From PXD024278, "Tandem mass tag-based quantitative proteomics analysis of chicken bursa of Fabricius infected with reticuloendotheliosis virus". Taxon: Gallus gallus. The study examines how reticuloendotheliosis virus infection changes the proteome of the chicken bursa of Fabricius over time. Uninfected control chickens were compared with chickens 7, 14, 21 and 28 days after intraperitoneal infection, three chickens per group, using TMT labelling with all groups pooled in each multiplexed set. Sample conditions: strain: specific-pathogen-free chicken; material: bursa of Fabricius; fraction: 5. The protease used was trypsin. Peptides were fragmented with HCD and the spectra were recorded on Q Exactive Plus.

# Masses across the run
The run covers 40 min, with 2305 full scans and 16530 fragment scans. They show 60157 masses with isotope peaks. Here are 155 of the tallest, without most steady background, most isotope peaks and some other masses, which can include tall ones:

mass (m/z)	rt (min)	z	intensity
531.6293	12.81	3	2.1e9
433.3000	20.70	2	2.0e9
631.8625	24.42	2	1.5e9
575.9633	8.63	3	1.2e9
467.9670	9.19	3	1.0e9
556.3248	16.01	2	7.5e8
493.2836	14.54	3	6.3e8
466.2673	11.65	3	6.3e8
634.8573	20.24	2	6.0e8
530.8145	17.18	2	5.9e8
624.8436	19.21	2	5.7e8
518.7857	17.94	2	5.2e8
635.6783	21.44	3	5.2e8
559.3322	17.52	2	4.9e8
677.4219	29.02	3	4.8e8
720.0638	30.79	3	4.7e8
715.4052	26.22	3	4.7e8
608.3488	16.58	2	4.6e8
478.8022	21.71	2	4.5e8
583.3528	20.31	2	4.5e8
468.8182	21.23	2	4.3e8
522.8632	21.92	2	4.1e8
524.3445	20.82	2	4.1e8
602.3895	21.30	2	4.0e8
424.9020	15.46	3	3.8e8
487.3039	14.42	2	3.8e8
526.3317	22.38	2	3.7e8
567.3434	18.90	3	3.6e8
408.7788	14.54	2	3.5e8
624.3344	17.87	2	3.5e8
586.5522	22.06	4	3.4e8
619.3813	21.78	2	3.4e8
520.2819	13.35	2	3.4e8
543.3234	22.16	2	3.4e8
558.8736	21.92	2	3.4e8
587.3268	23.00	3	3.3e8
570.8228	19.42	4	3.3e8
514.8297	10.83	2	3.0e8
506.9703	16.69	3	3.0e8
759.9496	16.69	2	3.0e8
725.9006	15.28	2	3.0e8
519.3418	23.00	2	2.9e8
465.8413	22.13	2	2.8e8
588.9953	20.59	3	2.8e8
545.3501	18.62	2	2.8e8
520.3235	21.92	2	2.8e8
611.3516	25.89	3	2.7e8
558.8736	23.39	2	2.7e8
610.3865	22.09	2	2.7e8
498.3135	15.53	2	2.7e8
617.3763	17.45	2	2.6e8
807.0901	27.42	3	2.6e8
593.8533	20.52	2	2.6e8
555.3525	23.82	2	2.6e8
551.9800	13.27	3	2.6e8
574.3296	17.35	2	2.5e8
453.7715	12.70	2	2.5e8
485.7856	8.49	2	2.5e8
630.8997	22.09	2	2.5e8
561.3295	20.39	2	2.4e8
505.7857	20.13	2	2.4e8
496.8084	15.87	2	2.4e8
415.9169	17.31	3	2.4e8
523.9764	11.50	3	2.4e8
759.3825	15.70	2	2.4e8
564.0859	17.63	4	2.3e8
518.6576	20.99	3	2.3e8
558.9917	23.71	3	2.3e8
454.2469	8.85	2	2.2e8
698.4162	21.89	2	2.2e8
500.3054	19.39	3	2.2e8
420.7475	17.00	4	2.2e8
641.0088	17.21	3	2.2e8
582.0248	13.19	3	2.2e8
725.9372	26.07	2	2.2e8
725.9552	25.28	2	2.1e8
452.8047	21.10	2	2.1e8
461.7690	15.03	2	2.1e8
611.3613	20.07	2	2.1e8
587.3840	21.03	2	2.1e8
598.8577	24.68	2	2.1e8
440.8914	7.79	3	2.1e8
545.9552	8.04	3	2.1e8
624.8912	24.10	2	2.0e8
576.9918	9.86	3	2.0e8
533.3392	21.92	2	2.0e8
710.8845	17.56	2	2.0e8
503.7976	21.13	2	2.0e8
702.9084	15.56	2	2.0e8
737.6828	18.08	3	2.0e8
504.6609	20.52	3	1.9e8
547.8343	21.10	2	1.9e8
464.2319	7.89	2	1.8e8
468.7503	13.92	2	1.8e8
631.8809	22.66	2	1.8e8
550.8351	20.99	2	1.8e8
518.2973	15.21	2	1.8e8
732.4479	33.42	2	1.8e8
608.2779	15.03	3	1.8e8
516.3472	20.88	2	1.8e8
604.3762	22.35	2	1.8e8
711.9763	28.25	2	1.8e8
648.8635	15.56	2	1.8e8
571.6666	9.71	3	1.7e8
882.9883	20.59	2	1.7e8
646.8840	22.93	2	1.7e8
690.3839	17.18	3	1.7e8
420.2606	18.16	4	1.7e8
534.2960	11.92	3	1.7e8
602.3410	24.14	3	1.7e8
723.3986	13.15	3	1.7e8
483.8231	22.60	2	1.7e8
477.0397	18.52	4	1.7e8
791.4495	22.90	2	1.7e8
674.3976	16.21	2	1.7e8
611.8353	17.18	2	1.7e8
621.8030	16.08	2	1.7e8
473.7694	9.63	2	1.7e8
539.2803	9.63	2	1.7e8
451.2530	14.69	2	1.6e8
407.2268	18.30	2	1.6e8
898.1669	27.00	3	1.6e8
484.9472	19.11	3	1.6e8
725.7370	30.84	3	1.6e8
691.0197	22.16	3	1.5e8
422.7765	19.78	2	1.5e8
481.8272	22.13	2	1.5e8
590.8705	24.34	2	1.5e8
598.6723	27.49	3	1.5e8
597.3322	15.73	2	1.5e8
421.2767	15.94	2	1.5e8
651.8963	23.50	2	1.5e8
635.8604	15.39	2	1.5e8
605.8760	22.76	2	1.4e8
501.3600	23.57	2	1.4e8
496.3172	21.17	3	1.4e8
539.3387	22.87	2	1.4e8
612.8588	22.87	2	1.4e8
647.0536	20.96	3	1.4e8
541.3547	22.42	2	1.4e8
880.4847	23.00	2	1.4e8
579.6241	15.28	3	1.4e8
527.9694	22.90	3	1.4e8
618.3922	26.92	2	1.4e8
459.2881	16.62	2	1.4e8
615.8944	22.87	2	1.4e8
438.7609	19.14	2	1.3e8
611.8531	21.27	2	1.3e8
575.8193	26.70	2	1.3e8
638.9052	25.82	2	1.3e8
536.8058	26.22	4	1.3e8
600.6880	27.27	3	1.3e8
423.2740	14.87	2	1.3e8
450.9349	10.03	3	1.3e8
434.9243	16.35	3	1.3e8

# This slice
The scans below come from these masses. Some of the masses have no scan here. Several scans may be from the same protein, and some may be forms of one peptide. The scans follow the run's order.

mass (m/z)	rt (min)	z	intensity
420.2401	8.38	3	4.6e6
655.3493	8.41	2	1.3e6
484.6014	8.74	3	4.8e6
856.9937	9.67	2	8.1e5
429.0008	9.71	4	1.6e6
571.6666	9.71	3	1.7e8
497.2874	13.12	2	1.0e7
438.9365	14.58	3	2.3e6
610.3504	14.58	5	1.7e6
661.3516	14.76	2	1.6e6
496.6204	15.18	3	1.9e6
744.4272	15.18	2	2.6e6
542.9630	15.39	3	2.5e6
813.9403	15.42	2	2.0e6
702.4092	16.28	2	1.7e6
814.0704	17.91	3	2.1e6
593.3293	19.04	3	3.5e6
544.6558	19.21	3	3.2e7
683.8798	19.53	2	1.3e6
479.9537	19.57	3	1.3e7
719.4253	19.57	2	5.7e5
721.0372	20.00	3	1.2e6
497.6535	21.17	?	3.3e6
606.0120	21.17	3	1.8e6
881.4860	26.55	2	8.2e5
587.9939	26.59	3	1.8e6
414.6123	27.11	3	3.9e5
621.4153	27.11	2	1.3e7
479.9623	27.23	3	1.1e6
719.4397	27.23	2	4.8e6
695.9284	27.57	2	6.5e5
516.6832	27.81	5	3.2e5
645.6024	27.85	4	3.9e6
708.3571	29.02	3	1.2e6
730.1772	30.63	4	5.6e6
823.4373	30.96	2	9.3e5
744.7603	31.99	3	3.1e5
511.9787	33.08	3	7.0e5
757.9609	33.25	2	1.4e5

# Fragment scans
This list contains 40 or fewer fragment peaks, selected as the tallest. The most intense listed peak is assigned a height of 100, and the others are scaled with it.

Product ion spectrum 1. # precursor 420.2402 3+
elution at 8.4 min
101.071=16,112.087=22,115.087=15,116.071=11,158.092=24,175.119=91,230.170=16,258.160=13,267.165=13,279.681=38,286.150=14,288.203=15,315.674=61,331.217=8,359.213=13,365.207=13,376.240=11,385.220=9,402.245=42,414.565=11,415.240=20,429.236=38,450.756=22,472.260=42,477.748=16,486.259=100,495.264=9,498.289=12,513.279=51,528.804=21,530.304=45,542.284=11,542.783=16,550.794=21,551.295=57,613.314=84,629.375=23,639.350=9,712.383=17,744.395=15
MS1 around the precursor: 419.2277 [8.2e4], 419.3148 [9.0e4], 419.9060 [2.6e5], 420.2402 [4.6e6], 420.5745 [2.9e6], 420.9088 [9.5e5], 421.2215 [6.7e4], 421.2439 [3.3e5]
Possible identities: {"[+229.1629]-ERDVQNIR": "99%"}
From: Smad nuclear interacting protein 1 (SNIP1, A0A8V0YWQ4)
Fragment ions:
imm(Q)	101.071
imm(R-NH3)	112.087
y1-NH3+	158.092
y1+	175.119
cleaved tag	230.170
b2++	258.160
y2+	288.203
b3++	315.674
a1+	331.217
b1+	359.213
b4++	365.207
y3-NH3+	385.220
y3+	402.245
parent-NH3+++	414.565
b5++	429.236
y7++	450.756
b6-NH3++	477.748
b6++	486.259
b2-NH3+	498.289
y4-NH3+	513.279
y4+	530.304
b3-NH3+	613.314
y5+	629.375
b4-NH3+	712.383
y6+	744.395

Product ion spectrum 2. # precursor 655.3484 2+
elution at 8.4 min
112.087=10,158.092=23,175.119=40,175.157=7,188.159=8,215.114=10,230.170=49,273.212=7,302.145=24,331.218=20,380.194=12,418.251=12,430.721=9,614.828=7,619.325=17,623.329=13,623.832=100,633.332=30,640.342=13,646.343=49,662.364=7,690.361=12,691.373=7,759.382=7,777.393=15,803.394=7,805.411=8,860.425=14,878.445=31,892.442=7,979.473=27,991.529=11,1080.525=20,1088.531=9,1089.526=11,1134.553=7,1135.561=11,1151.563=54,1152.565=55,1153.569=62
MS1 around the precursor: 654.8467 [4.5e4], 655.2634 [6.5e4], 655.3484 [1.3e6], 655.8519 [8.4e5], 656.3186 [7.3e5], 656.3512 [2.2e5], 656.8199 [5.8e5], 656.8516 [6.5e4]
Possible identities: {"[+229.1629]-TSSNASTISGR": "99%"}
From: Forkhead box O1 (FOXO1, A0A8V0XHN9)
Fragment ions:
imm(R-NH3)	112.087
y1-NH3+	158.092
y1+	175.119
y2-NH3+	215.114
cleaved tag	230.170
y3-NH3+	302.145
b1+	331.218
b2+	418.251
b4+	619.325
parent-H2O++	646.343
a5+	662.364
b5+	690.361
y7+	691.373
b6-H2O+	759.382
b6+	777.393
y8+	805.411
b7-H2O+	860.425
b7+	878.445
y9+	892.442
y10+	979.473
b8+	991.529
b10+	1135.561

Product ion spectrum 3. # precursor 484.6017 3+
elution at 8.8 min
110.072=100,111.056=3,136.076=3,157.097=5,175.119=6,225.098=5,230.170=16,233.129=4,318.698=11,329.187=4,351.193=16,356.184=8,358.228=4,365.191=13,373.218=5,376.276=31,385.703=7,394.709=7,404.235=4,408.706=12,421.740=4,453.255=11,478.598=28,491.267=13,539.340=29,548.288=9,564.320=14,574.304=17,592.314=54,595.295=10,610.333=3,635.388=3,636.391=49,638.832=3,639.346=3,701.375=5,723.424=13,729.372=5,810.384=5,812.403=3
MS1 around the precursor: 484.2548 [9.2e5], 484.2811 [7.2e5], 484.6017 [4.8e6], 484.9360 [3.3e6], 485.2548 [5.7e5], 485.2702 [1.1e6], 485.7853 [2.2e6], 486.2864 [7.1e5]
Possible identities: {"[+229.1629]-SSSTHSPYK[+229.1629]": "99%"}
From: DNA polymerase alpha subunit B (POLA2, A0A8V0XAW7)
Fragment ions:
imm(H)	110.072
imm(Y)	136.076
int HS	225.098
cleaved tag	230.170
y3++	318.698
b5-H2O++	356.184
b5++	365.191
y1+	376.276
b2+	404.235
b6++	408.706
y5-H2O++	421.740
parent-H2O+++	478.598
b3+	491.267
y2+	539.340
a4+	564.320
b4-H2O+	574.304
b4+	592.314
y3+	636.391
a5+	701.375
y4+	723.424
b5+	729.372

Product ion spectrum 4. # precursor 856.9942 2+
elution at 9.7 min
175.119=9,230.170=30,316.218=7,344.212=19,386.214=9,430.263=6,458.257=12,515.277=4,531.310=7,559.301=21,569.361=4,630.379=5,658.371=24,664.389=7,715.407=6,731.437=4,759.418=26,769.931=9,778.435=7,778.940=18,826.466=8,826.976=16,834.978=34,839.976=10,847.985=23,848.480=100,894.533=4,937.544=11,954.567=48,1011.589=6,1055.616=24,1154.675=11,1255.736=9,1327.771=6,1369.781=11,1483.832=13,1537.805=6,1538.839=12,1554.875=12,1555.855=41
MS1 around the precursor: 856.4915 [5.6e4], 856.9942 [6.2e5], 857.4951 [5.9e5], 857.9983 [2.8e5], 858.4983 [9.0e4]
Possible identities: {"[+229.1629]-NNTVTPGGK[+229.1629]PNR": "99%"}
From: Large ribosomal subunit protein eL33 (RPL35A, A0A8V0YS29)
Fragment ions:
y1+	175.119
cleaved tag	230.170
a1+	316.218
b1+	344.212
y3+	386.214
a2+	430.263
b2+	458.257
a3+	531.310
b3+	559.301
int K[+229.1629]PN	569.361
a4+	630.379
b4+	658.371
b9++	664.389
b5+	759.418
b11++	769.931
parent-H2O++	847.985
parent-NH3++	848.480
y7-NH3+	937.544
y7+	954.567
y8+	1055.616
y9+	1154.675
y10+	1255.736
b9+	1327.771
y11+	1369.781

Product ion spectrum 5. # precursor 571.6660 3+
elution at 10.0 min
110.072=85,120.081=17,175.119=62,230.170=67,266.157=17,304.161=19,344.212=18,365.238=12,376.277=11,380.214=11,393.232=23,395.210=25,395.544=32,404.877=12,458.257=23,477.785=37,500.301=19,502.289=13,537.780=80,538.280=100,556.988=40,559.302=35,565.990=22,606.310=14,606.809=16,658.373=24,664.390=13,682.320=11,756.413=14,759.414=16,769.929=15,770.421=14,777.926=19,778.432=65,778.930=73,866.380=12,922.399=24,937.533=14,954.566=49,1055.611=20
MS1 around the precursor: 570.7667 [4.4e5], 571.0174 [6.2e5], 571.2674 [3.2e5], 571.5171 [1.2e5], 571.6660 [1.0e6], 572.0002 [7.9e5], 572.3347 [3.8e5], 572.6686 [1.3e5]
Same neutral mass as scan 4, at another charge and at about the same time. Recurring here: that scan's b3+, b4+, b5+, b9++, b11++, y1+, y7+ and y8+.
Possible identities: {"[+229.1629]-NNTVTPGGK[+229.1629]PNR": "99%"}
From: Large ribosomal subunit protein eL33 (RPL35A, A0A8V0YS29)
Fragment ions:
y1+	175.119
cleaved tag	230.170
b1+	344.212
b2+	458.257
y7++	477.785
b3+	559.302
parent-NH3+++	565.990
b4+	658.373
b9++	664.390
b5+	759.414
b11++	769.929
y7-NH3+	937.533
y7+	954.566
y8+	1055.611

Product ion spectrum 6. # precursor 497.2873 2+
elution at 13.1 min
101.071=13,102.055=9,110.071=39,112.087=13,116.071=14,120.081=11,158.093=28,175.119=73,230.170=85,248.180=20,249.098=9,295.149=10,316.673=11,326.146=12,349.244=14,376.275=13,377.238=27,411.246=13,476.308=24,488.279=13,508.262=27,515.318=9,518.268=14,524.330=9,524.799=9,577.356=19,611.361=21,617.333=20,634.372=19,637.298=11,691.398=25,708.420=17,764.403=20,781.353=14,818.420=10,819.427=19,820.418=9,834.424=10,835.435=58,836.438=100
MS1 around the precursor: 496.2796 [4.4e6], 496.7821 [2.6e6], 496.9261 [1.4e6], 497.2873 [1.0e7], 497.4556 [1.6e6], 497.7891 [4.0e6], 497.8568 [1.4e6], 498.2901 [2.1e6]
Possible identities: {"[+229.1629]-FVTGGQR": "99%"}
From: WD repeat-containing protein 26 (WDR26, A0A8V0YWH5)
Fragment ions:
imm(Q)	101.071
imm(R-NH3)	112.087
imm(F)	120.081
y1-NH3+	158.093
y1+	175.119
cleaved tag	230.170
a1+	349.244
b1+	377.238
b2+	476.308
parent-H2O++	488.279
y5+	518.268
b3+	577.356
y6+	617.333
b4+	634.372
b5+	691.398

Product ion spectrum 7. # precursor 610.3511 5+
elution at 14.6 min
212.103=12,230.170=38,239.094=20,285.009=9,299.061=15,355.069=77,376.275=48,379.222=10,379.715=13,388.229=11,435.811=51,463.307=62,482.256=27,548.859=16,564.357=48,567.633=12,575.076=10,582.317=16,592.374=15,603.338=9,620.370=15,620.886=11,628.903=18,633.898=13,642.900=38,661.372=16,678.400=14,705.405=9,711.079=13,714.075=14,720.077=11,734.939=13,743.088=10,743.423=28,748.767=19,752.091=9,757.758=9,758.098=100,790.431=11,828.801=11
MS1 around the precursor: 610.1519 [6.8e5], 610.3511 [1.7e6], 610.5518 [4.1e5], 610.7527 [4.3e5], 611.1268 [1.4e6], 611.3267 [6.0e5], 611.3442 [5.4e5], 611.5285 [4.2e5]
Possible identities: {"[+229.1629]-LGIK[+229.1629]PESTPSPHRPTTNPNTSK[+229.1629] picked at isotope +1": "98%"}
From: Cysteine and glycine-rich protein 2 (CSRP2, P50460)
Fragment ions:
int NP	212.103
cleaved tag	230.170
y1+	376.275
y5-H2O++	379.222
y5-NH3++	379.715
y5++	388.229
b4++	435.811
y2+	463.307
b6++	548.859
y3+	564.357
b7++	592.374
b13+++	620.370
b8-H2O++	633.898
b8++	642.900
y4-NH3+	661.372
y4+	678.400
b16+++	720.077
b10++	734.939
b17+++	758.098

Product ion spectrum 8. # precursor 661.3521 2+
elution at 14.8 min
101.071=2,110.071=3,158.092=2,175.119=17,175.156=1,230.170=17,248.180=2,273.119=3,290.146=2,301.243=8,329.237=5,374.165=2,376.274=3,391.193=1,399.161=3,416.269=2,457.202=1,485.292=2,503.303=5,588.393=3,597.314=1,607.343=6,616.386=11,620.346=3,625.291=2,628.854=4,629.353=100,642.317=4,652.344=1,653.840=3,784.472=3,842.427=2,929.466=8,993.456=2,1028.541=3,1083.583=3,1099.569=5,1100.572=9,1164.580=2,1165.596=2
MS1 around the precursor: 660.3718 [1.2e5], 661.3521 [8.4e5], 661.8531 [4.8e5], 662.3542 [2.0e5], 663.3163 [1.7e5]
Possible identities: {"[+229.1629]-VSSLPAM[+15.9949]TDR": "99%"}
From: Mediator of RNA polymerase II transcription subunit 1 (MED1, E1BUI5)
Fragment ions:
y1-NH3+	158.092
y1+	175.119
cleaved tag	230.170
y2-NH3+	273.119
y2+	290.146
a1+	301.243
b1+	329.237
y3-NH3+	374.165
y3+	391.193
b2+	416.269
b3-H2O+	485.292
b3+	503.303
a4+	588.393
b4+	616.386
parent-CH4SO++	629.353
y6-CH4SO+	642.317
parent-H2O++	652.344
b6+	784.472
y9-CH4SO+	929.466
y9+	993.456
b9-CH4SO+	1083.583

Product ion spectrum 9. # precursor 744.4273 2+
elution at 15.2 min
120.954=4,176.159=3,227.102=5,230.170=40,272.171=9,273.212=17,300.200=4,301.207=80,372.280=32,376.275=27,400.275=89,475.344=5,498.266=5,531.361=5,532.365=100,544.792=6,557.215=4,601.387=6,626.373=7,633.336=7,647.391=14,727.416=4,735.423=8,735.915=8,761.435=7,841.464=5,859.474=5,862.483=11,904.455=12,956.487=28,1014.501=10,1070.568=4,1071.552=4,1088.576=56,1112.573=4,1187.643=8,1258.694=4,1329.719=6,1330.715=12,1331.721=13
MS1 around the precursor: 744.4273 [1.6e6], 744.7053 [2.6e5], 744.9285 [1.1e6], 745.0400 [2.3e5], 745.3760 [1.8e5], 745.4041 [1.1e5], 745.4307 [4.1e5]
Possible identities: {"[+229.1629]-AVPETNN[+0.9840]GVK[+229.1629]": "99%"}
From: Peptidase inhibitor 16 (PI16, A0A8V1AB92)
Fragment ions:
int PE	227.102
cleaved tag	230.170
a1+	273.212
b1+	301.207
a2+	372.280
y1+	376.275
b2+	400.275
y2+	475.344
y3+	532.365
y8++	544.792
int PETNN[+0.9840]	557.215
b4+	626.373
y4+	647.391
b5+	727.416
parent-H2O++	735.423
parent-NH3++	735.915
y5+	761.435
b6+	841.464
y6+	862.483
b7+	956.487
y8-H2O+	1070.568
y8-NH3+	1071.552
y8+	1088.576
b9+	1112.573
y9+	1187.643

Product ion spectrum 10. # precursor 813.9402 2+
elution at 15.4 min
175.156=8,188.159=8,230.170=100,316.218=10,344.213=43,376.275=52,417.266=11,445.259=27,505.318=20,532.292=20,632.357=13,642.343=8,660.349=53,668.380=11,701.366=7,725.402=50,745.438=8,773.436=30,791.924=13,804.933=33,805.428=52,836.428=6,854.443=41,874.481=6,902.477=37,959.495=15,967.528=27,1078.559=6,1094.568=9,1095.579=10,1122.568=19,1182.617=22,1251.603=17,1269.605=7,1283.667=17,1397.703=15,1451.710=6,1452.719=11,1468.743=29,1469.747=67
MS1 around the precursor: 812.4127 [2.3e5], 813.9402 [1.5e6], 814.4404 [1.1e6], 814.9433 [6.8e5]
Possible identities: {"[+229.1629]-NTSQIEGYEK[+229.1629]": "99%"}
From: Serine/threonine-protein kinase MRCK beta (CDC42BPB, A0A8V0YK18)
Fragment ions:
cleaved tag	230.170
a1+	316.218
b1+	344.213
y1+	376.275
a2+	417.266
b2+	445.259
y2+	505.318
b3+	532.292
a4+	632.357
b4+	660.349
y3+	668.380
y4+	725.402
a5+	745.438
b5+	773.436
parent-H2O++	804.933
parent-NH3++	805.428
y5-H2O+	836.428
y5+	854.443
a6+	874.481
b6+	902.477
b7+	959.495
y6+	967.528
y7-NH3+	1078.559
a8+	1094.568
y7+	1095.579
b8+	1122.568
y8+	1182.617
b9+	1251.603
y9+	1283.667

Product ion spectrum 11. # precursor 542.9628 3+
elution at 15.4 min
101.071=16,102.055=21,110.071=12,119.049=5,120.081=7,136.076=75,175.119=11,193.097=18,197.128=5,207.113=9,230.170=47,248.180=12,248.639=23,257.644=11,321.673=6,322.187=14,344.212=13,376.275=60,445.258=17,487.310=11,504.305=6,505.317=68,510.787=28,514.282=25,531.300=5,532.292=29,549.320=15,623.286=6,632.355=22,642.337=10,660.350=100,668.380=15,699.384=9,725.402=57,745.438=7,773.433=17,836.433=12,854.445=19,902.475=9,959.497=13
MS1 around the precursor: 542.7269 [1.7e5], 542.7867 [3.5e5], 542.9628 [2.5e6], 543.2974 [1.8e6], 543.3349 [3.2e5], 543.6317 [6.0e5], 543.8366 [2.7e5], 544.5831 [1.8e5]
The same neutral mass as scan 10, at another charge and at about the same time. The peaks in common include scan 10's b5+, b6+, b7+, y1+, y2+, y3+, y4+ and y5+.
Possible identities: {"[+229.1629]-NTSQIEGYEK[+229.1629]": "99%"}
From: Serine/threonine-protein kinase MRCK beta (CDC42BPB, A0A8V0YK18)
Fragment ions:
imm(Q)	101.071
imm(E)	102.055
imm(Y)	136.076
cleaved tag	230.170
b1+	344.212
y1+	376.275
b2+	445.258
y2-H2O+	487.310
y2+	505.317
b3-H2O+	514.282
b3+	532.292
a4+	632.355
y9++	642.337
b4+	660.350
y3+	668.380
y4+	725.402
a5+	745.438
b5+	773.433
y5-H2O+	836.433
y5+	854.445
b6+	902.475
b7+	959.497

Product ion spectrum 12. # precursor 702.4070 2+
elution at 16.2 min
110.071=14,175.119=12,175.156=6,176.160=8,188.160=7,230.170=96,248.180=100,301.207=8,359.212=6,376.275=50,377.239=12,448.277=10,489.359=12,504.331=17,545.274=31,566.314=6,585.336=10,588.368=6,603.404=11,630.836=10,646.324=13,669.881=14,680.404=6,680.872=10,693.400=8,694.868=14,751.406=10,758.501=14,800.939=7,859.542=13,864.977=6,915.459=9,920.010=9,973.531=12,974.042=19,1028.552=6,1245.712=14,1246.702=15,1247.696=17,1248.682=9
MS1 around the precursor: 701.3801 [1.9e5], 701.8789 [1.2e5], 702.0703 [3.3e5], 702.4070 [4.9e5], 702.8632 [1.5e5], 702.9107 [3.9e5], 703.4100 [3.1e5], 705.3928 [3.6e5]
Possible identities: {"[+229.1629]-AEDTPTAIK[+229.1629]": "55%"}
From: Protein GOLM2 (CASC4, A0A1D5PFD3), if the peptide is right
Fragment ions:
cleaved tag	230.170
b1+	301.207
y1+	376.275
y2+	489.359
b3+	545.274
b4+	646.324
parent-H2O++	693.400
y5+	758.501
y6+	859.542
b7+	915.459
b8+	1028.552

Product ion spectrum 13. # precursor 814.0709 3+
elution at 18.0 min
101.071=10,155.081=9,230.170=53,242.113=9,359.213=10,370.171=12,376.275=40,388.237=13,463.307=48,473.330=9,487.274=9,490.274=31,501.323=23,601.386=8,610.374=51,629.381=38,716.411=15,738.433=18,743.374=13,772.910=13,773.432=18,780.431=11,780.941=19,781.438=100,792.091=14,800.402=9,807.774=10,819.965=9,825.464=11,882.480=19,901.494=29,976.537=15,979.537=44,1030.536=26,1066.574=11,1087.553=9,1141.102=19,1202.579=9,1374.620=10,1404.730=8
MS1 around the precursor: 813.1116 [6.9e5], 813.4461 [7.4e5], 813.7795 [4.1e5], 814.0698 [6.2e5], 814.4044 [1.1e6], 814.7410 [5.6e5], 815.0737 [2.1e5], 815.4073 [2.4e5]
Possible identities: {"[+229.1629]-ASLQSGQEGN[+0.9840]GDSPGSQFSK[+229.1629]": "98%"}
From: Forkhead box O1 (FOXO1, A0A8V0XHN9)
Fragment ions:
imm(Q)	101.071
int PG	155.081
cleaved tag	230.170
int SPG	242.113
int PGSQ	370.171
y1+	376.275
b2+	388.237
y2+	463.307
a3+	473.330
y7++	490.274
b3+	501.323
a4+	601.386
y3+	610.374
b4+	629.381
b5+	716.411
y4+	738.433
b6+	773.432
y5+	825.464
y6+	882.480
b7+	901.494
y7+	979.537
b8+	1030.536
y8+	1066.574
b9+	1087.553
b10+	1202.579
b12+	1374.620

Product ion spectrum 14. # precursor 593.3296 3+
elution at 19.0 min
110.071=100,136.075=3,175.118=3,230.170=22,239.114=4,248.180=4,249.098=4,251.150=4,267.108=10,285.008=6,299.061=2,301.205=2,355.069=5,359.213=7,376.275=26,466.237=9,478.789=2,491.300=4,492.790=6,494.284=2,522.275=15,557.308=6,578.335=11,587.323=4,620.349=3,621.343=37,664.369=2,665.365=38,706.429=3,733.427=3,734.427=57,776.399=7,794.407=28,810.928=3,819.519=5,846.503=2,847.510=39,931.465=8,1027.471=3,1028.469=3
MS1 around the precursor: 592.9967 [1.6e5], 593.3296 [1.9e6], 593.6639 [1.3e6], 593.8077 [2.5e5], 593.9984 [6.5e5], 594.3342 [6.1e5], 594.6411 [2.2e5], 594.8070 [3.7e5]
Possible identities: {"[+229.1629]-EYVLLHESSDK[+229.1629]": "99%"}
From: Smad nuclear interacting protein 1 (SNIP1, A0A8V0YWQ4)
Fragment ions:
imm(H)	110.071
imm(Y)	136.075
cleaved tag	230.170
int HE-CO	239.114
int HE-H2O	249.098
int LH	251.150
int HE	267.108
b1+	359.213
y1+	376.275
y6++	466.237
y2+	491.300
b6++	492.790
a2+	494.284
b2+	522.275
b7++	557.308
y3+	578.335
parent-H2O+++	587.323
b3+	621.343
y4+	665.365
a4+	706.429
b4+	734.427
y5-H2O+	776.399
y5+	794.407
a5+	819.519
b5+	847.510
y6+	931.465

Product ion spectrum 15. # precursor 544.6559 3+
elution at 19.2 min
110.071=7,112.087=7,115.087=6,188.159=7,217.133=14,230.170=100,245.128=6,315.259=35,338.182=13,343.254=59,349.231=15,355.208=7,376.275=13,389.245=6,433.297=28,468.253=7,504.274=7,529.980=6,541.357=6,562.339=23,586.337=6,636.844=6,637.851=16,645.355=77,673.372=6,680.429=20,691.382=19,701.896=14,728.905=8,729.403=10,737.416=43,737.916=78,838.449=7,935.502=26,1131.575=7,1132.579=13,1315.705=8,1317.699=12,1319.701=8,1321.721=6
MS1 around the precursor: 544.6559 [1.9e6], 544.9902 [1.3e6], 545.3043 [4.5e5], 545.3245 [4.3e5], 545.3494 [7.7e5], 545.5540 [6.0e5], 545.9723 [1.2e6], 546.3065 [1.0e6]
Possible identities: {"[+229.1629]-IPTRPFEEGK[+229.1629]": "99%"}
From: Golgi reassembly stacking protein 2 (GORASP2, A0A8V0ZZQ2)
Fragment ions:
imm(R-NH3)	112.087
int PF-CO	217.133
cleaved tag	230.170
int PF	245.128
a1+	315.259
b1+	343.254
b4++	349.231
int PTR	355.208
y1+	376.275
b5-NH3++	389.245
y2+	433.297
y6++	468.253
b3+	541.357
y3+	562.339
y9-NH3++	636.844
y9++	645.355
y4-H2O+	673.372
b4-NH3+	680.429
y4+	691.382
y5+	838.449
y6+	935.502

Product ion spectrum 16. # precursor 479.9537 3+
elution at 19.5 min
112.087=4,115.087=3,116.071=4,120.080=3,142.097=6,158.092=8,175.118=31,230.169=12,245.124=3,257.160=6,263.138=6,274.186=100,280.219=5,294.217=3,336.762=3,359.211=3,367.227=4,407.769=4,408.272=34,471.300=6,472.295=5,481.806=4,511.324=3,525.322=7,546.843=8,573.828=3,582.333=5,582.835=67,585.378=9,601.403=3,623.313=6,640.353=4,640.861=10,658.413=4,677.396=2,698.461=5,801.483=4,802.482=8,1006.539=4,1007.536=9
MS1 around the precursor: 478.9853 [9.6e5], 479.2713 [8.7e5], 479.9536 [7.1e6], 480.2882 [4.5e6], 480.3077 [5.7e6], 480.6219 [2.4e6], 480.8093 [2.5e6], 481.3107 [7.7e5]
Possible identities: {"[+229.1629]-K[+229.1629]LDFSDVR": "99%"}
From: FAS-associated death domain protein (FADD, F1NKQ7)
Fragment ions:
imm(R-NH3)	112.087
imm(F)	120.080
y1-NH3+	158.092
y1+	175.118
cleaved tag	230.169
y2-NH3+	257.160
y2+	274.186
b1++	294.217
b3++	408.272
b4++	481.806
b5++	525.322
b6-H2O++	573.828
b6++	582.835
y5+	623.313

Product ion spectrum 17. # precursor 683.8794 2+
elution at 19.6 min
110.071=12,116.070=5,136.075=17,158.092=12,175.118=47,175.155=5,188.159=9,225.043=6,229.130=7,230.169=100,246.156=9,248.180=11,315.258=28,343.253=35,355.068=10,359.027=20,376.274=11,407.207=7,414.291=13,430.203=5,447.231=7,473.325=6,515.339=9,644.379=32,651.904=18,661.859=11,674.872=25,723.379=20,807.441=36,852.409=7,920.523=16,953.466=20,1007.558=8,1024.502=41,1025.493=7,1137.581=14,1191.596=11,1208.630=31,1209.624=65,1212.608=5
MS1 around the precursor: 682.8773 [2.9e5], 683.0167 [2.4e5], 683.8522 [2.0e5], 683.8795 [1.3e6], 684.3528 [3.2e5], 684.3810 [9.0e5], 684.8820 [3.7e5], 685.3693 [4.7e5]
Possible identities: {"[+229.1629]-LATEYISNAR": "99%"}
From: Inhibitor of growth protein 4 (ING4, Q5ZKY4)
Fragment ions:
imm(Y)	136.075
y1-NH3+	158.092
y1+	175.118
y2-NH3+	229.130
cleaved tag	230.169
y2+	246.156
a1+	315.258
b1+	343.253
b2+	414.291
y4-NH3+	430.203
y4+	447.231
b3+	515.339
b4+	644.379
parent-H2O++	674.872
y6+	723.379
b5+	807.441
y7+	852.409
b6+	920.523
y8+	953.466
b7+	1007.558
y9+	1024.502

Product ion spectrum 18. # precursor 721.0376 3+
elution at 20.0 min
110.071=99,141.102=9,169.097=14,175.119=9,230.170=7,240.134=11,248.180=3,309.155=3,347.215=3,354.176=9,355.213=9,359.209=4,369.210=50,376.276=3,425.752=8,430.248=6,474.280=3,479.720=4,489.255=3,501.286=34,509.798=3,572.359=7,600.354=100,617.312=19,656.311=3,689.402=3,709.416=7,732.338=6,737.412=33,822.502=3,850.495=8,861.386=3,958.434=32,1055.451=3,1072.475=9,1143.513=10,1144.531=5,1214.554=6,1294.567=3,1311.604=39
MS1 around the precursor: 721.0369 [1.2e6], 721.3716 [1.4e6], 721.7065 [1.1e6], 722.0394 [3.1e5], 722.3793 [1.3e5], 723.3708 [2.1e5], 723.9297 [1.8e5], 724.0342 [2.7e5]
Possible identities: {"[+229.1629]-EAAVHLPAANPEDQWQR": "99%"}
From: Zinc finger protein 512B (ZNF512B, A0A8V1A479)
Fragment ions:
imm(H)	110.071
int PA-CO	141.102
int PA	169.097
y1+	175.119
cleaved tag	230.170
int PAA	240.134
int PAAN	354.176
b1+	359.209
b5++	369.210
b6++	425.752
b2+	430.248
b7++	474.280
y7++	479.720
y3+	489.255
b3+	501.286
b8++	509.798
a4+	572.359
b4+	600.354
y4+	617.312
y11++	656.311
a5+	709.416
y5+	732.338
b5+	737.412
a6+	822.502
b6+	850.495
y6+	861.386
y7+	958.434
y8-NH3+	1055.451
y8+	1072.475
y9+	1143.513
y10+	1214.554
y11-NH3+	1294.567
y11+	1311.604

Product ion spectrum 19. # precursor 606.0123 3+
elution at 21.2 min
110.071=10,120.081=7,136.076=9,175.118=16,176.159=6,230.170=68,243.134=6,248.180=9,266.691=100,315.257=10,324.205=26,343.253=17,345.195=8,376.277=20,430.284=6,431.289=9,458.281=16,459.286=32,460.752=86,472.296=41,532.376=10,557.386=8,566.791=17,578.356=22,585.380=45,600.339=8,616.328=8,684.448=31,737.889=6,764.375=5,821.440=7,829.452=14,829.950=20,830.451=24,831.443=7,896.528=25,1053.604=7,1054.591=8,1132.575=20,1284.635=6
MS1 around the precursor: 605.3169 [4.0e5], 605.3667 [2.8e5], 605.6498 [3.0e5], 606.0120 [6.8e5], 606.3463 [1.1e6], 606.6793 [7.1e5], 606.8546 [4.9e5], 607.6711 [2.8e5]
Possible identities: {"[+229.1629]-LEIVPDGTDDK[+229.1629]R": "99%"}
From: ITPR interacting domain containing 2 (SSFA2, A0A8V0ZVK6)
Fragment ions:
y1+	175.118
cleaved tag	230.170
int EI	243.134
y2++	266.691
a1+	315.257
y3++	324.205
b1+	343.253
y6++	460.752
b2+	472.296
y2+	532.376
a3+	557.386
y8++	566.791
b3+	585.380
parent-NH3+++	600.339
y9++	616.328
b4+	684.448
b6+	896.528
b8+	1054.591
y8+	1132.575

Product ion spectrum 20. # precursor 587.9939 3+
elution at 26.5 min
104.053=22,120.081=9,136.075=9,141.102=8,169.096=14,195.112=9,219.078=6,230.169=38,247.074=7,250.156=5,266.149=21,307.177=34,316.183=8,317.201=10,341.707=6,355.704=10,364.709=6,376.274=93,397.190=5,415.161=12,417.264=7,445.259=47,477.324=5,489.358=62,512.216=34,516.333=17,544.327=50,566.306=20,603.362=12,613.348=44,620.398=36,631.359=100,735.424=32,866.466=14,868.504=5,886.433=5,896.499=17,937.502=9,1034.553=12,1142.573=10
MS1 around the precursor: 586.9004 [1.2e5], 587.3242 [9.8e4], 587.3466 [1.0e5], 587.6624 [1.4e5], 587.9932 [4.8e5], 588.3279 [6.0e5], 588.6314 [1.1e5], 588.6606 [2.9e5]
Possible identities: {"[+229.1629]-SQVSPPAMDMLK[+229.1629]": "99%"}
From: Peptidase inhibitor 16 (PI16, A0A8V1AB92)
Fragment ions:
imm(M)	104.053
int PA-CO	141.102
int PA	169.096
int PP	195.112
int MD-CO	219.078
cleaved tag	230.169
int MD	247.074
int PPA	266.149
b1+	317.201
y1+	376.274
int PPAM	397.190
int PAMD	415.161
a2+	417.264
b2+	445.259
y2+	489.358
int PPAMD	512.216
a3+	516.333
b3+	544.327
y8++	566.306
a4+	603.362
b4-H2O+	613.348
y3+	620.398
b4+	631.359
y4+	735.424
y5+	866.466
a7+	868.504
b7+	896.499
y6+	937.502
y7+	1034.553
b9+	1142.573

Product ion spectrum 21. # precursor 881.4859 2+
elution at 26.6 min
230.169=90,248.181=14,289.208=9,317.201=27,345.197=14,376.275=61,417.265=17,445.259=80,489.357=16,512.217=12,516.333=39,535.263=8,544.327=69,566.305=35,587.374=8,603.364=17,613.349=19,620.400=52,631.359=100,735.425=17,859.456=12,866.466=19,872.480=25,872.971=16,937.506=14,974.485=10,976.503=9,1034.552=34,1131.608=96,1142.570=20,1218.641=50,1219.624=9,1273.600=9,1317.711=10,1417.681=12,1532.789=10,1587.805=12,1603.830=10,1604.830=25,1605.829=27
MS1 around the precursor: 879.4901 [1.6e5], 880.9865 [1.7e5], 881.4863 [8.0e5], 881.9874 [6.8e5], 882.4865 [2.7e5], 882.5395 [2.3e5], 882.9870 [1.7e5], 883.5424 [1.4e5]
Same neutral mass as scan 20, at another charge and at about the same time. Shared peaks include scan 20's y1+, y2+, y3+, y4+, y5+, y6+, y7+ and y8++.
Possible identities: {"[+229.1629]-SQVSPPAMDMLK[+229.1629]": "99%"}
From: Peptidase inhibitor 16 (PI16, A0A8V1AB92)
Fragment ions:
cleaved tag	230.169
a1+	289.208
b1+	317.201
y1+	376.275
a2+	417.265
b2+	445.259
y2+	489.357
int PPAMD	512.217
a3+	516.333
b3+	544.327
y8++	566.305
y3-NH3+	603.364
b4-H2O+	613.349
y3+	620.400
b4+	631.359
y4+	735.425
y5+	866.466
parent-H2O++	872.480
parent-NH3++	872.971
y6+	937.506
y7+	1034.552
y8+	1131.608
b9+	1142.570
y9+	1218.641
b10+	1273.600
y10+	1317.711

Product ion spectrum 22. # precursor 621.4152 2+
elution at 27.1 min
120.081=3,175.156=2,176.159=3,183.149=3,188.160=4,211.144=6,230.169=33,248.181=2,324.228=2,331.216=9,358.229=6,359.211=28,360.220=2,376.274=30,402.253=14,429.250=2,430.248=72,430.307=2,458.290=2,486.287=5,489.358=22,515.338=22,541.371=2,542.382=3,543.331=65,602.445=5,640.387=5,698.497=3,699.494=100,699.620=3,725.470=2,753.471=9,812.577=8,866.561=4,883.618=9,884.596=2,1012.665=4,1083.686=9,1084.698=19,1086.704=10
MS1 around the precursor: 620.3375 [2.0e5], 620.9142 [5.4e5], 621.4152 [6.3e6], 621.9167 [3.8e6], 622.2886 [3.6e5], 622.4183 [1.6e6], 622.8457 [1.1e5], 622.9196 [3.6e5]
Possible identities: {"[+229.1629]-EAIPILK[+229.1629]": "99%"}
From: peptidylprolyl isomerase (FKBP8, A0A8V1A2D9)
Fragment ions:
int IP-CO	183.149
int IP	211.144
cleaved tag	230.169
int IPI	324.228
a1+	331.216
b1+	359.211
y1+	376.274
a2+	402.253
b2+	430.248
y2+	489.358
a3+	515.338
b3+	543.331
y3+	602.445
b4+	640.387
y4+	699.494
a5+	725.470
b5+	753.471
y5+	812.577
b6+	866.561
y6+	883.618

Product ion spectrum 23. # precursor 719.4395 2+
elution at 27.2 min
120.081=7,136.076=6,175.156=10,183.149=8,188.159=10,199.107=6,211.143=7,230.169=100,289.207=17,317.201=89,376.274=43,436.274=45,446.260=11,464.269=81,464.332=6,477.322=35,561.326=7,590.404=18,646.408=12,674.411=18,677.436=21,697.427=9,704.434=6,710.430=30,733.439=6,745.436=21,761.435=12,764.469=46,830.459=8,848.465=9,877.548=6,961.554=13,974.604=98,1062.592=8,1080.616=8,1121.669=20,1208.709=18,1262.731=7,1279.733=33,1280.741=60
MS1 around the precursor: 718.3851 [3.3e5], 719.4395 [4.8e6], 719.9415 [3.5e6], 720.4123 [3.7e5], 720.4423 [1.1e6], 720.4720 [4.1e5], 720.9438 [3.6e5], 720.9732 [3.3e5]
Possible identities: {"[+229.1629]-SFPISSLTK[+229.1629]": "99%"}
From: SET binding factor 1 (SBF1, A0A8V0XVD2)
Fragment ions:
imm(F)	120.081
int PI-CO	183.149
int PI	211.143
cleaved tag	230.169
a1+	289.207
b1+	317.201
y1+	376.274
a2+	436.274
b2-H2O+	446.260
b2+	464.269
y2+	477.322
b3+	561.326
y3+	590.404
a4+	646.408
b4+	674.411
y4+	677.436
parent-H2O++	710.430
a5+	733.439
b5+	761.435
y5+	764.469
b6-H2O+	830.459
b6+	848.465
y6+	877.548
b7+	961.554
y7+	974.604
b8+	1062.592
y8+	1121.669

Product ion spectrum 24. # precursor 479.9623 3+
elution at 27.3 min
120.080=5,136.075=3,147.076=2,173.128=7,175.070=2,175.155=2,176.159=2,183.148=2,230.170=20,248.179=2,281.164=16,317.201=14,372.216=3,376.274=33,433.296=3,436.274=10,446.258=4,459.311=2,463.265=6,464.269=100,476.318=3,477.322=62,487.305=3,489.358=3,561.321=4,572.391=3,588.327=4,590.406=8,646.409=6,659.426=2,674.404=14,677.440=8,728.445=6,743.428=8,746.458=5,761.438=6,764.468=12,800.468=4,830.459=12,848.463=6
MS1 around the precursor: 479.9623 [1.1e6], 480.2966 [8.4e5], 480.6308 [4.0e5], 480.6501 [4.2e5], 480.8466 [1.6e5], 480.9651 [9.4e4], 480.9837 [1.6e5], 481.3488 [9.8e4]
Same neutral mass as scan 23, in a different charge state and at about the same time. The peaks in common include that scan's b4+, b5+, b6+, y1+, y2+, y3+, y4+ and y5+.
Possible identities: {"[+229.1629]-SFPISSLTK[+229.1629]": "99%"}
From: SET binding factor 1 (SBF1, A0A8V0XVD2)
Fragment ions:
imm(F)	120.080
int SS-CO	147.076
int SS	175.070
cleaved tag	230.170
b1+	317.201
y1+	376.274
a2+	436.274
b2-H2O+	446.258
y2-H2O+	459.311
b2+	464.269
y2+	477.322
b3+	561.321
y3-H2O+	572.391
y3+	590.406
a4+	646.409
y4-H2O+	659.426
b4+	674.404
y4+	677.440
b5-H2O+	743.428
y5-H2O+	746.458
b5+	761.438
y5+	764.468
b6-H2O+	830.459
b6+	848.463

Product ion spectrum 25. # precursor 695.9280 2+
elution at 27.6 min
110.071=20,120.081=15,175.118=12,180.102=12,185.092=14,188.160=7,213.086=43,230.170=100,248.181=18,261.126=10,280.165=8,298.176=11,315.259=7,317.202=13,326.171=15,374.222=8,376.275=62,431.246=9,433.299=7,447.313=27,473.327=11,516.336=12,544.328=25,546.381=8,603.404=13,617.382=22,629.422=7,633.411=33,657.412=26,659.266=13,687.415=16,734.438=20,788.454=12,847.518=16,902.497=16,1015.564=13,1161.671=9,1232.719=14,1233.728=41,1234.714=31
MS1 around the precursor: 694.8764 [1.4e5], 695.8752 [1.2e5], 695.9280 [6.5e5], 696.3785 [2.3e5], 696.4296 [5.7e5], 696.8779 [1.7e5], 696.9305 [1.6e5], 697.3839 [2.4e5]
Possible identities: {"[+229.1629]-SGGLLMNLK[+229.1629]": "99%"}
From: Mediator of RNA polymerase II transcription subunit 1 (MED1, E1BUI5)
Fragment ions:
cleaved tag	230.170
b1+	317.202
b2+	374.222
y1+	376.275
b3+	431.246
a4+	516.336
b4+	544.328
y3+	603.404
a5+	629.422
b5+	657.412
parent-NH3++	687.415
y4+	734.438
b6+	788.454
y5+	847.518
b7+	902.497
b8+	1015.564

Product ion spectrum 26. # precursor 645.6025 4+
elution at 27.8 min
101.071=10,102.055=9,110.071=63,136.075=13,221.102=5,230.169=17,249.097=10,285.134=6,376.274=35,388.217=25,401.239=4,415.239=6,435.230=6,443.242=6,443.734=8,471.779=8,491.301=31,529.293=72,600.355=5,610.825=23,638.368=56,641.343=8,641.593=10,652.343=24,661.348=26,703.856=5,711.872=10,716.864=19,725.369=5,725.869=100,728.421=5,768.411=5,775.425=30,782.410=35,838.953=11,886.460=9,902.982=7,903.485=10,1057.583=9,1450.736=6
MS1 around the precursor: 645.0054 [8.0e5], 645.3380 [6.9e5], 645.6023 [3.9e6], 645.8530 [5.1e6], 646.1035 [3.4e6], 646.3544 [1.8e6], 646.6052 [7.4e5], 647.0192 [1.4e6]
Possible identities: {"[+229.1629]-RPASSTIDYTELLQHFDK[+229.1629]": "99%"}
From: Protein VAC14 homolog (VAC14, Q5ZIW5)
Fragment ions:
imm(Q)	101.071
imm(E)	102.055
imm(H)	110.071
imm(Y)	136.075
cleaved tag	230.169
int HF	285.134
y1+	376.274
y4++	388.217
b6++	415.239
y5-H2O++	443.242
y5-NH3++	443.734
b7++	471.779
y2+	491.301
b8++	529.293
b9++	610.825
y3+	638.368
parent-NH3++++	641.343
parent-NH3++++ iso1	641.593
b10-H2O++	652.343
b10++	661.348
b11-H2O++	716.864
b11++	725.869
b5+	728.421
y4+	775.425
b12++	782.410
b13++	838.953
y5-NH3+	886.460
b14++	902.982
y5+	903.485
b8+	1057.583
b11+	1450.736

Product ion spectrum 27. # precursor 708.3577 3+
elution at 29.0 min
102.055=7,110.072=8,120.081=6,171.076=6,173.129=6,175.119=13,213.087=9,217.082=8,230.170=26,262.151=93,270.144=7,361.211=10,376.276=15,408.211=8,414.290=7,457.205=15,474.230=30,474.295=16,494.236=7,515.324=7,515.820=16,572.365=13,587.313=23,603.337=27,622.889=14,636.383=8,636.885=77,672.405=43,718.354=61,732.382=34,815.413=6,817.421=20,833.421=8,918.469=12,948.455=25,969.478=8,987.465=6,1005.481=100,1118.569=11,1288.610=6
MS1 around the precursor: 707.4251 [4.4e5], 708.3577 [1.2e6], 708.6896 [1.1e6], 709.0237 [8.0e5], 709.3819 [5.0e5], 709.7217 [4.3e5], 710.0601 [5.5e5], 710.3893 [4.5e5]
Possible identities: {"[+229.1629]-MIEETDGLSTVMLPDSR": "99%"}
From: LRR binding FLII interacting protein 1 (LRRFIP1, A0A8V0YDF0)
Fragment ions:
imm(E)	102.055
y1+	175.119
int PD	213.087
int TD	217.082
cleaved tag	230.170
y2+	262.151
b1+	361.211
y4-NH3+	457.205
y4+	474.230
b2+	474.295
y5+	587.313
b3+	603.337
y6+	718.354
b4+	732.382
b5-H2O+	815.413
y7+	817.421
b5+	833.421
y8+	918.469
b6+	948.455
b7-H2O+	987.465
b7+	1005.481
b8+	1118.569

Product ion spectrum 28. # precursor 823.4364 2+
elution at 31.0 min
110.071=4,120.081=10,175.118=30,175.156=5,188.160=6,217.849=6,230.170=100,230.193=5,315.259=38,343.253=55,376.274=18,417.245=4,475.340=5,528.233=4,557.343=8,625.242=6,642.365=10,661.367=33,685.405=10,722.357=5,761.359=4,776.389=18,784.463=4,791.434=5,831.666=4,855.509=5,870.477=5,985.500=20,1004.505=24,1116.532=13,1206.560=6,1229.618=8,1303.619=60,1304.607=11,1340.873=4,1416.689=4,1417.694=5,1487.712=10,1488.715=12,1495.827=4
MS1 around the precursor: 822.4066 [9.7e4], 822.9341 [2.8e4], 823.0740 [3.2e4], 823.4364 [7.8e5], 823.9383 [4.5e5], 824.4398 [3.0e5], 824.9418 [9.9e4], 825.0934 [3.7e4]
Possible identities: {"[+229.1629]-LPSDLDDMLIER": "99%"}
From: Forkhead box O1 (FOXO1, A0A8V0XHN9)
Fragment ions:
y1+	175.118
cleaved tag	230.170
a1+	315.259
b1+	343.253
y3+	417.245
b4+	642.365
y5+	661.367
y6+	776.389
b6+	870.477
b7+	985.500
y8+	1004.505
b8+	1116.532
y10+	1206.560
b9+	1229.618
y11+	1303.619

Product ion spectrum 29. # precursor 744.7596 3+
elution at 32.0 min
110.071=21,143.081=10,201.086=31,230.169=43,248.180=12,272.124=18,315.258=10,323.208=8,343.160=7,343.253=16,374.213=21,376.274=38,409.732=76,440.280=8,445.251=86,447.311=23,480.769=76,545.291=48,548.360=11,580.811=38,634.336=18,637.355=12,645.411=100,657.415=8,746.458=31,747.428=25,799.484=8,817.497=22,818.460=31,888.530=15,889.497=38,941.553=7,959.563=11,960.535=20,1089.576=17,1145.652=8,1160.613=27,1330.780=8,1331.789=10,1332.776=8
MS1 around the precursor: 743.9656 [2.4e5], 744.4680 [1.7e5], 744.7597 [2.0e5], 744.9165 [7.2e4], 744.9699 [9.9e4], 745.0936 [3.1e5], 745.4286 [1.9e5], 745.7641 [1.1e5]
Possible identities: {"[+229.1629]-EFQIAAAEAIAAATPTAK[+229.1629]": "99%"}
From: Zinc finger protein 512B (ZNF512B, A0A8V1A479)
Fragment ions:
int AA	143.081
int AE	201.086
cleaved tag	230.169
int AAE	272.124
y4++	323.208
int AAAE	343.160
y1+	376.274
y2+	447.311
y3+	548.360
b3+	634.336
y4+	645.411
y5+	746.458
b4+	747.428
y6-H2O+	799.484
y6+	817.497
b5+	818.460
y7+	888.530
b6+	889.497
y8-H2O+	941.553
y8+	959.563
b7+	960.535
b8+	1089.576
b9+	1160.613

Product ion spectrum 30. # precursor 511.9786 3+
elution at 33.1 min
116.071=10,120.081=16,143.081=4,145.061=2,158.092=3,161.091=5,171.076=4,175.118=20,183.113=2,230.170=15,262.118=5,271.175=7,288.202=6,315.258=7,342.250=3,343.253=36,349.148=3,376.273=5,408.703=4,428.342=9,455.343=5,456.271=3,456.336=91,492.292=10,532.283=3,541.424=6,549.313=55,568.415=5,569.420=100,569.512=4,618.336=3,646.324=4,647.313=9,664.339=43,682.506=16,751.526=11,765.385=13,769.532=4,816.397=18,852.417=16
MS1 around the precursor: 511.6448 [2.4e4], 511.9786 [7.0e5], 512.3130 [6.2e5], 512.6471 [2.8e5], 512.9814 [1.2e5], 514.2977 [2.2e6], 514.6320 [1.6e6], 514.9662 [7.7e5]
Possible identities: {"[+229.1629]-LILISTN[+0.9840]GGFIR": "99%"}
From: WD repeat-containing protein 82 (WDR82, Q5ZMV7)
Fragment ions:
imm(F)	120.081
y1-NH3+	158.092
y1+	175.118
cleaved tag	230.170
int GGF	262.118
y2-NH3+	271.175
y2+	288.202
a1+	315.258
b1+	343.253
a2+	428.342
b2+	456.336
y4+	492.292
y5-NH3+	532.283
a3+	541.424
y5+	549.313
b3+	569.420
y6-NH3+	647.313
y6+	664.339
b4+	682.506
b5-H2O+	751.526
y7+	765.385
b5+	769.532
y8+	852.417

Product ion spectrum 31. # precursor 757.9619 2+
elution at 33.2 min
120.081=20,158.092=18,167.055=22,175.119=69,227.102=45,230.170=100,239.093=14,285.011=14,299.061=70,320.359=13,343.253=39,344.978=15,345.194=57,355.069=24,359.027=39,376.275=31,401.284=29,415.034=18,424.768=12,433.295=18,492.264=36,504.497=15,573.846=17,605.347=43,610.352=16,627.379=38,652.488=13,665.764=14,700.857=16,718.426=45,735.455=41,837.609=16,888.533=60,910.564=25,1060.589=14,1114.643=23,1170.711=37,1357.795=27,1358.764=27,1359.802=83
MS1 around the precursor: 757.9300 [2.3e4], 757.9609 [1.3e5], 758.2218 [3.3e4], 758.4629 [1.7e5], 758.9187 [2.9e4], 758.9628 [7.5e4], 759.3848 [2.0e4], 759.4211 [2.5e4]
Possible identities: {"[+229.1629]-DFLLQHRK[+229.1629]": "55%"}
From: Syntaxin-18 (STX18, A0A8V0Y2U5), if the peptide is right
Fragment ions:
imm(F)	120.081
cleaved tag	230.170
b1+	345.194
y1+	376.275
b2+	492.264
b3+	605.347
b4+	718.426
y5+	910.564
y7+	1170.711

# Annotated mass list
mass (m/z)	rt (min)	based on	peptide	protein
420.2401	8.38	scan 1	[+229.1629]-ERDVQNIR	SNIP1
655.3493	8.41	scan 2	[+229.1629]-TSSNASTISGR	FOXO1
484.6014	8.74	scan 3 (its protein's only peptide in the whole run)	[+229.1629]-SSSTHSPYK[+229.1629]	POLA2 (rests on one peptide)
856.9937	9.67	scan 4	[+229.1629]-NNTVTPGGK[+229.1629]PNR	RPL35A
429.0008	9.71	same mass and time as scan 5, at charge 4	[+229.1629]-NNTVTPGGK[+229.1629]PNR	RPL35A
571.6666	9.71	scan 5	[+229.1629]-NNTVTPGGK[+229.1629]PNR	RPL35A
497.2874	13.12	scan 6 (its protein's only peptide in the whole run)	[+229.1629]-FVTGGQR	WDR26 (rests on one peptide)
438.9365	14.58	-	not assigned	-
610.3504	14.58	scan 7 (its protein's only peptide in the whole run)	[+229.1629]-LGIK[+229.1629]PESTPSPHRPTTNPNTSK[+229.1629] picked at isotope +1	CSRP2 (rests on one peptide)
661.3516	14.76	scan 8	[+229.1629]-VSSLPAM[+15.9949]TDR	MED1
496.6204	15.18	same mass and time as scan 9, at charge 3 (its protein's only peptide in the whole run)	[+229.1629]-AVPETNN[+0.9840]GVK[+229.1629]	PI16 (rests on one peptide)
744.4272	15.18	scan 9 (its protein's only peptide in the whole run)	[+229.1629]-AVPETNN[+0.9840]GVK[+229.1629]	PI16 (rests on one peptide)
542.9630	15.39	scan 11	[+229.1629]-NTSQIEGYEK[+229.1629]	CDC42BPB
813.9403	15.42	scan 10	[+229.1629]-NTSQIEGYEK[+229.1629]	CDC42BPB
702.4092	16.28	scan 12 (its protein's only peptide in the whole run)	[+229.1629]-AEDTPTAIK[+229.1629] (uncertain)	CASC4, if the peptide is right (rests on one peptide)
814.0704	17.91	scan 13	[+229.1629]-ASLQSGQEGN[+0.9840]GDSPGSQFSK[+229.1629]	FOXO1
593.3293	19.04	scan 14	[+229.1629]-EYVLLHESSDK[+229.1629]	SNIP1
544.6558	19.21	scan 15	[+229.1629]-IPTRPFEEGK[+229.1629]	GORASP2
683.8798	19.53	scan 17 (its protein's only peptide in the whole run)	[+229.1629]-LATEYISNAR	ING4 (rests on one peptide)
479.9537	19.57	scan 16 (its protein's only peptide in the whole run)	[+229.1629]-K[+229.1629]LDFSDVR	FADD (rests on one peptide)
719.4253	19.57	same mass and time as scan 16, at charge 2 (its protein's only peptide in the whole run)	[+229.1629]-K[+229.1629]LDFSDVR	FADD (rests on one peptide)
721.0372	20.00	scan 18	[+229.1629]-EAAVHLPAANPEDQWQR	ZNF512B
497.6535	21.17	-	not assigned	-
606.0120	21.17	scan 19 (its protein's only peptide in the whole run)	[+229.1629]-LEIVPDGTDDK[+229.1629]R	SSFA2 (rests on one peptide)
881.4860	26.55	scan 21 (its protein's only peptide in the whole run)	[+229.1629]-SQVSPPAMDMLK[+229.1629]	PI16 (rests on one peptide)
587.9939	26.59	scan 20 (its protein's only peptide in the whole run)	[+229.1629]-SQVSPPAMDMLK[+229.1629]	PI16 (rests on one peptide)
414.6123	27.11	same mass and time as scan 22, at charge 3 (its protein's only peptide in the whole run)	[+229.1629]-EAIPILK[+229.1629]	FKBP8 (rests on one peptide)
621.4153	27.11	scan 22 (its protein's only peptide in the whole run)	[+229.1629]-EAIPILK[+229.1629]	FKBP8 (rests on one peptide)
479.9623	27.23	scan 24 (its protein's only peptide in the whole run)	[+229.1629]-SFPISSLTK[+229.1629]	SBF1 (rests on one peptide)
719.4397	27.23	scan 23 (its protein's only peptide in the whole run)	[+229.1629]-SFPISSLTK[+229.1629]	SBF1 (rests on one peptide)
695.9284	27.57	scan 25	[+229.1629]-SGGLLMNLK[+229.1629]	MED1
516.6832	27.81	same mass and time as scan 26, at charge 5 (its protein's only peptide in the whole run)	[+229.1629]-RPASSTIDYTELLQHFDK[+229.1629]	VAC14 (rests on one peptide)
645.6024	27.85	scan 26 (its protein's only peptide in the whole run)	[+229.1629]-RPASSTIDYTELLQHFDK[+229.1629]	VAC14 (rests on one peptide)
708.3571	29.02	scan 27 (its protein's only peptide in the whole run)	[+229.1629]-MIEETDGLSTVMLPDSR	LRRFIP1 (rests on one peptide)
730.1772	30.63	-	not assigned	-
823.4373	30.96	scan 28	[+229.1629]-LPSDLDDMLIER	FOXO1
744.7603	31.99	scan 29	[+229.1629]-EFQIAAAEAIAAATPTAK[+229.1629]	ZNF512B
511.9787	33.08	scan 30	[+229.1629]-LILISTN[+0.9840]GGFIR	WDR82
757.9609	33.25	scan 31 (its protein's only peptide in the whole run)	[+229.1629]-DFLLQHRK[+229.1629] (uncertain)	STX18, if the peptide is right (rests on one peptide)

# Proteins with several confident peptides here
- Scans 1 and 14: 2 peptides of Smad nuclear interacting protein 1 (SNIP1, A0A8V0YWQ4). These scans cover residues 184-191 and 381-391 of its 411 residues.
- Scans 2, 13 and 28: 3 peptides of Forkhead box O1 (FOXO1, A0A8V0XHN9). These scans cover residues 349-368, 391-401 and 674-685 of its 731 residues.
- Scans 8 and 25: 2 peptides of Mediator of RNA polymerase II transcription subunit 1 (MED1, E1BUI5). These scans cover residues 72-81 and 216-224 of its 1583 residues.
- Scans 9, 20 and 21: 2 peptides of Peptidase inhibitor 16 (PI16, A0A8V1AB92). These scans cover residues 75-86 and 612-621 of its 738 residues.
- Scans 18 and 29: 2 peptides of Zinc finger protein 512B (ZNF512B, A0A8V1A479). These scans cover residues 285-302 and 391-407 of its 810 residues.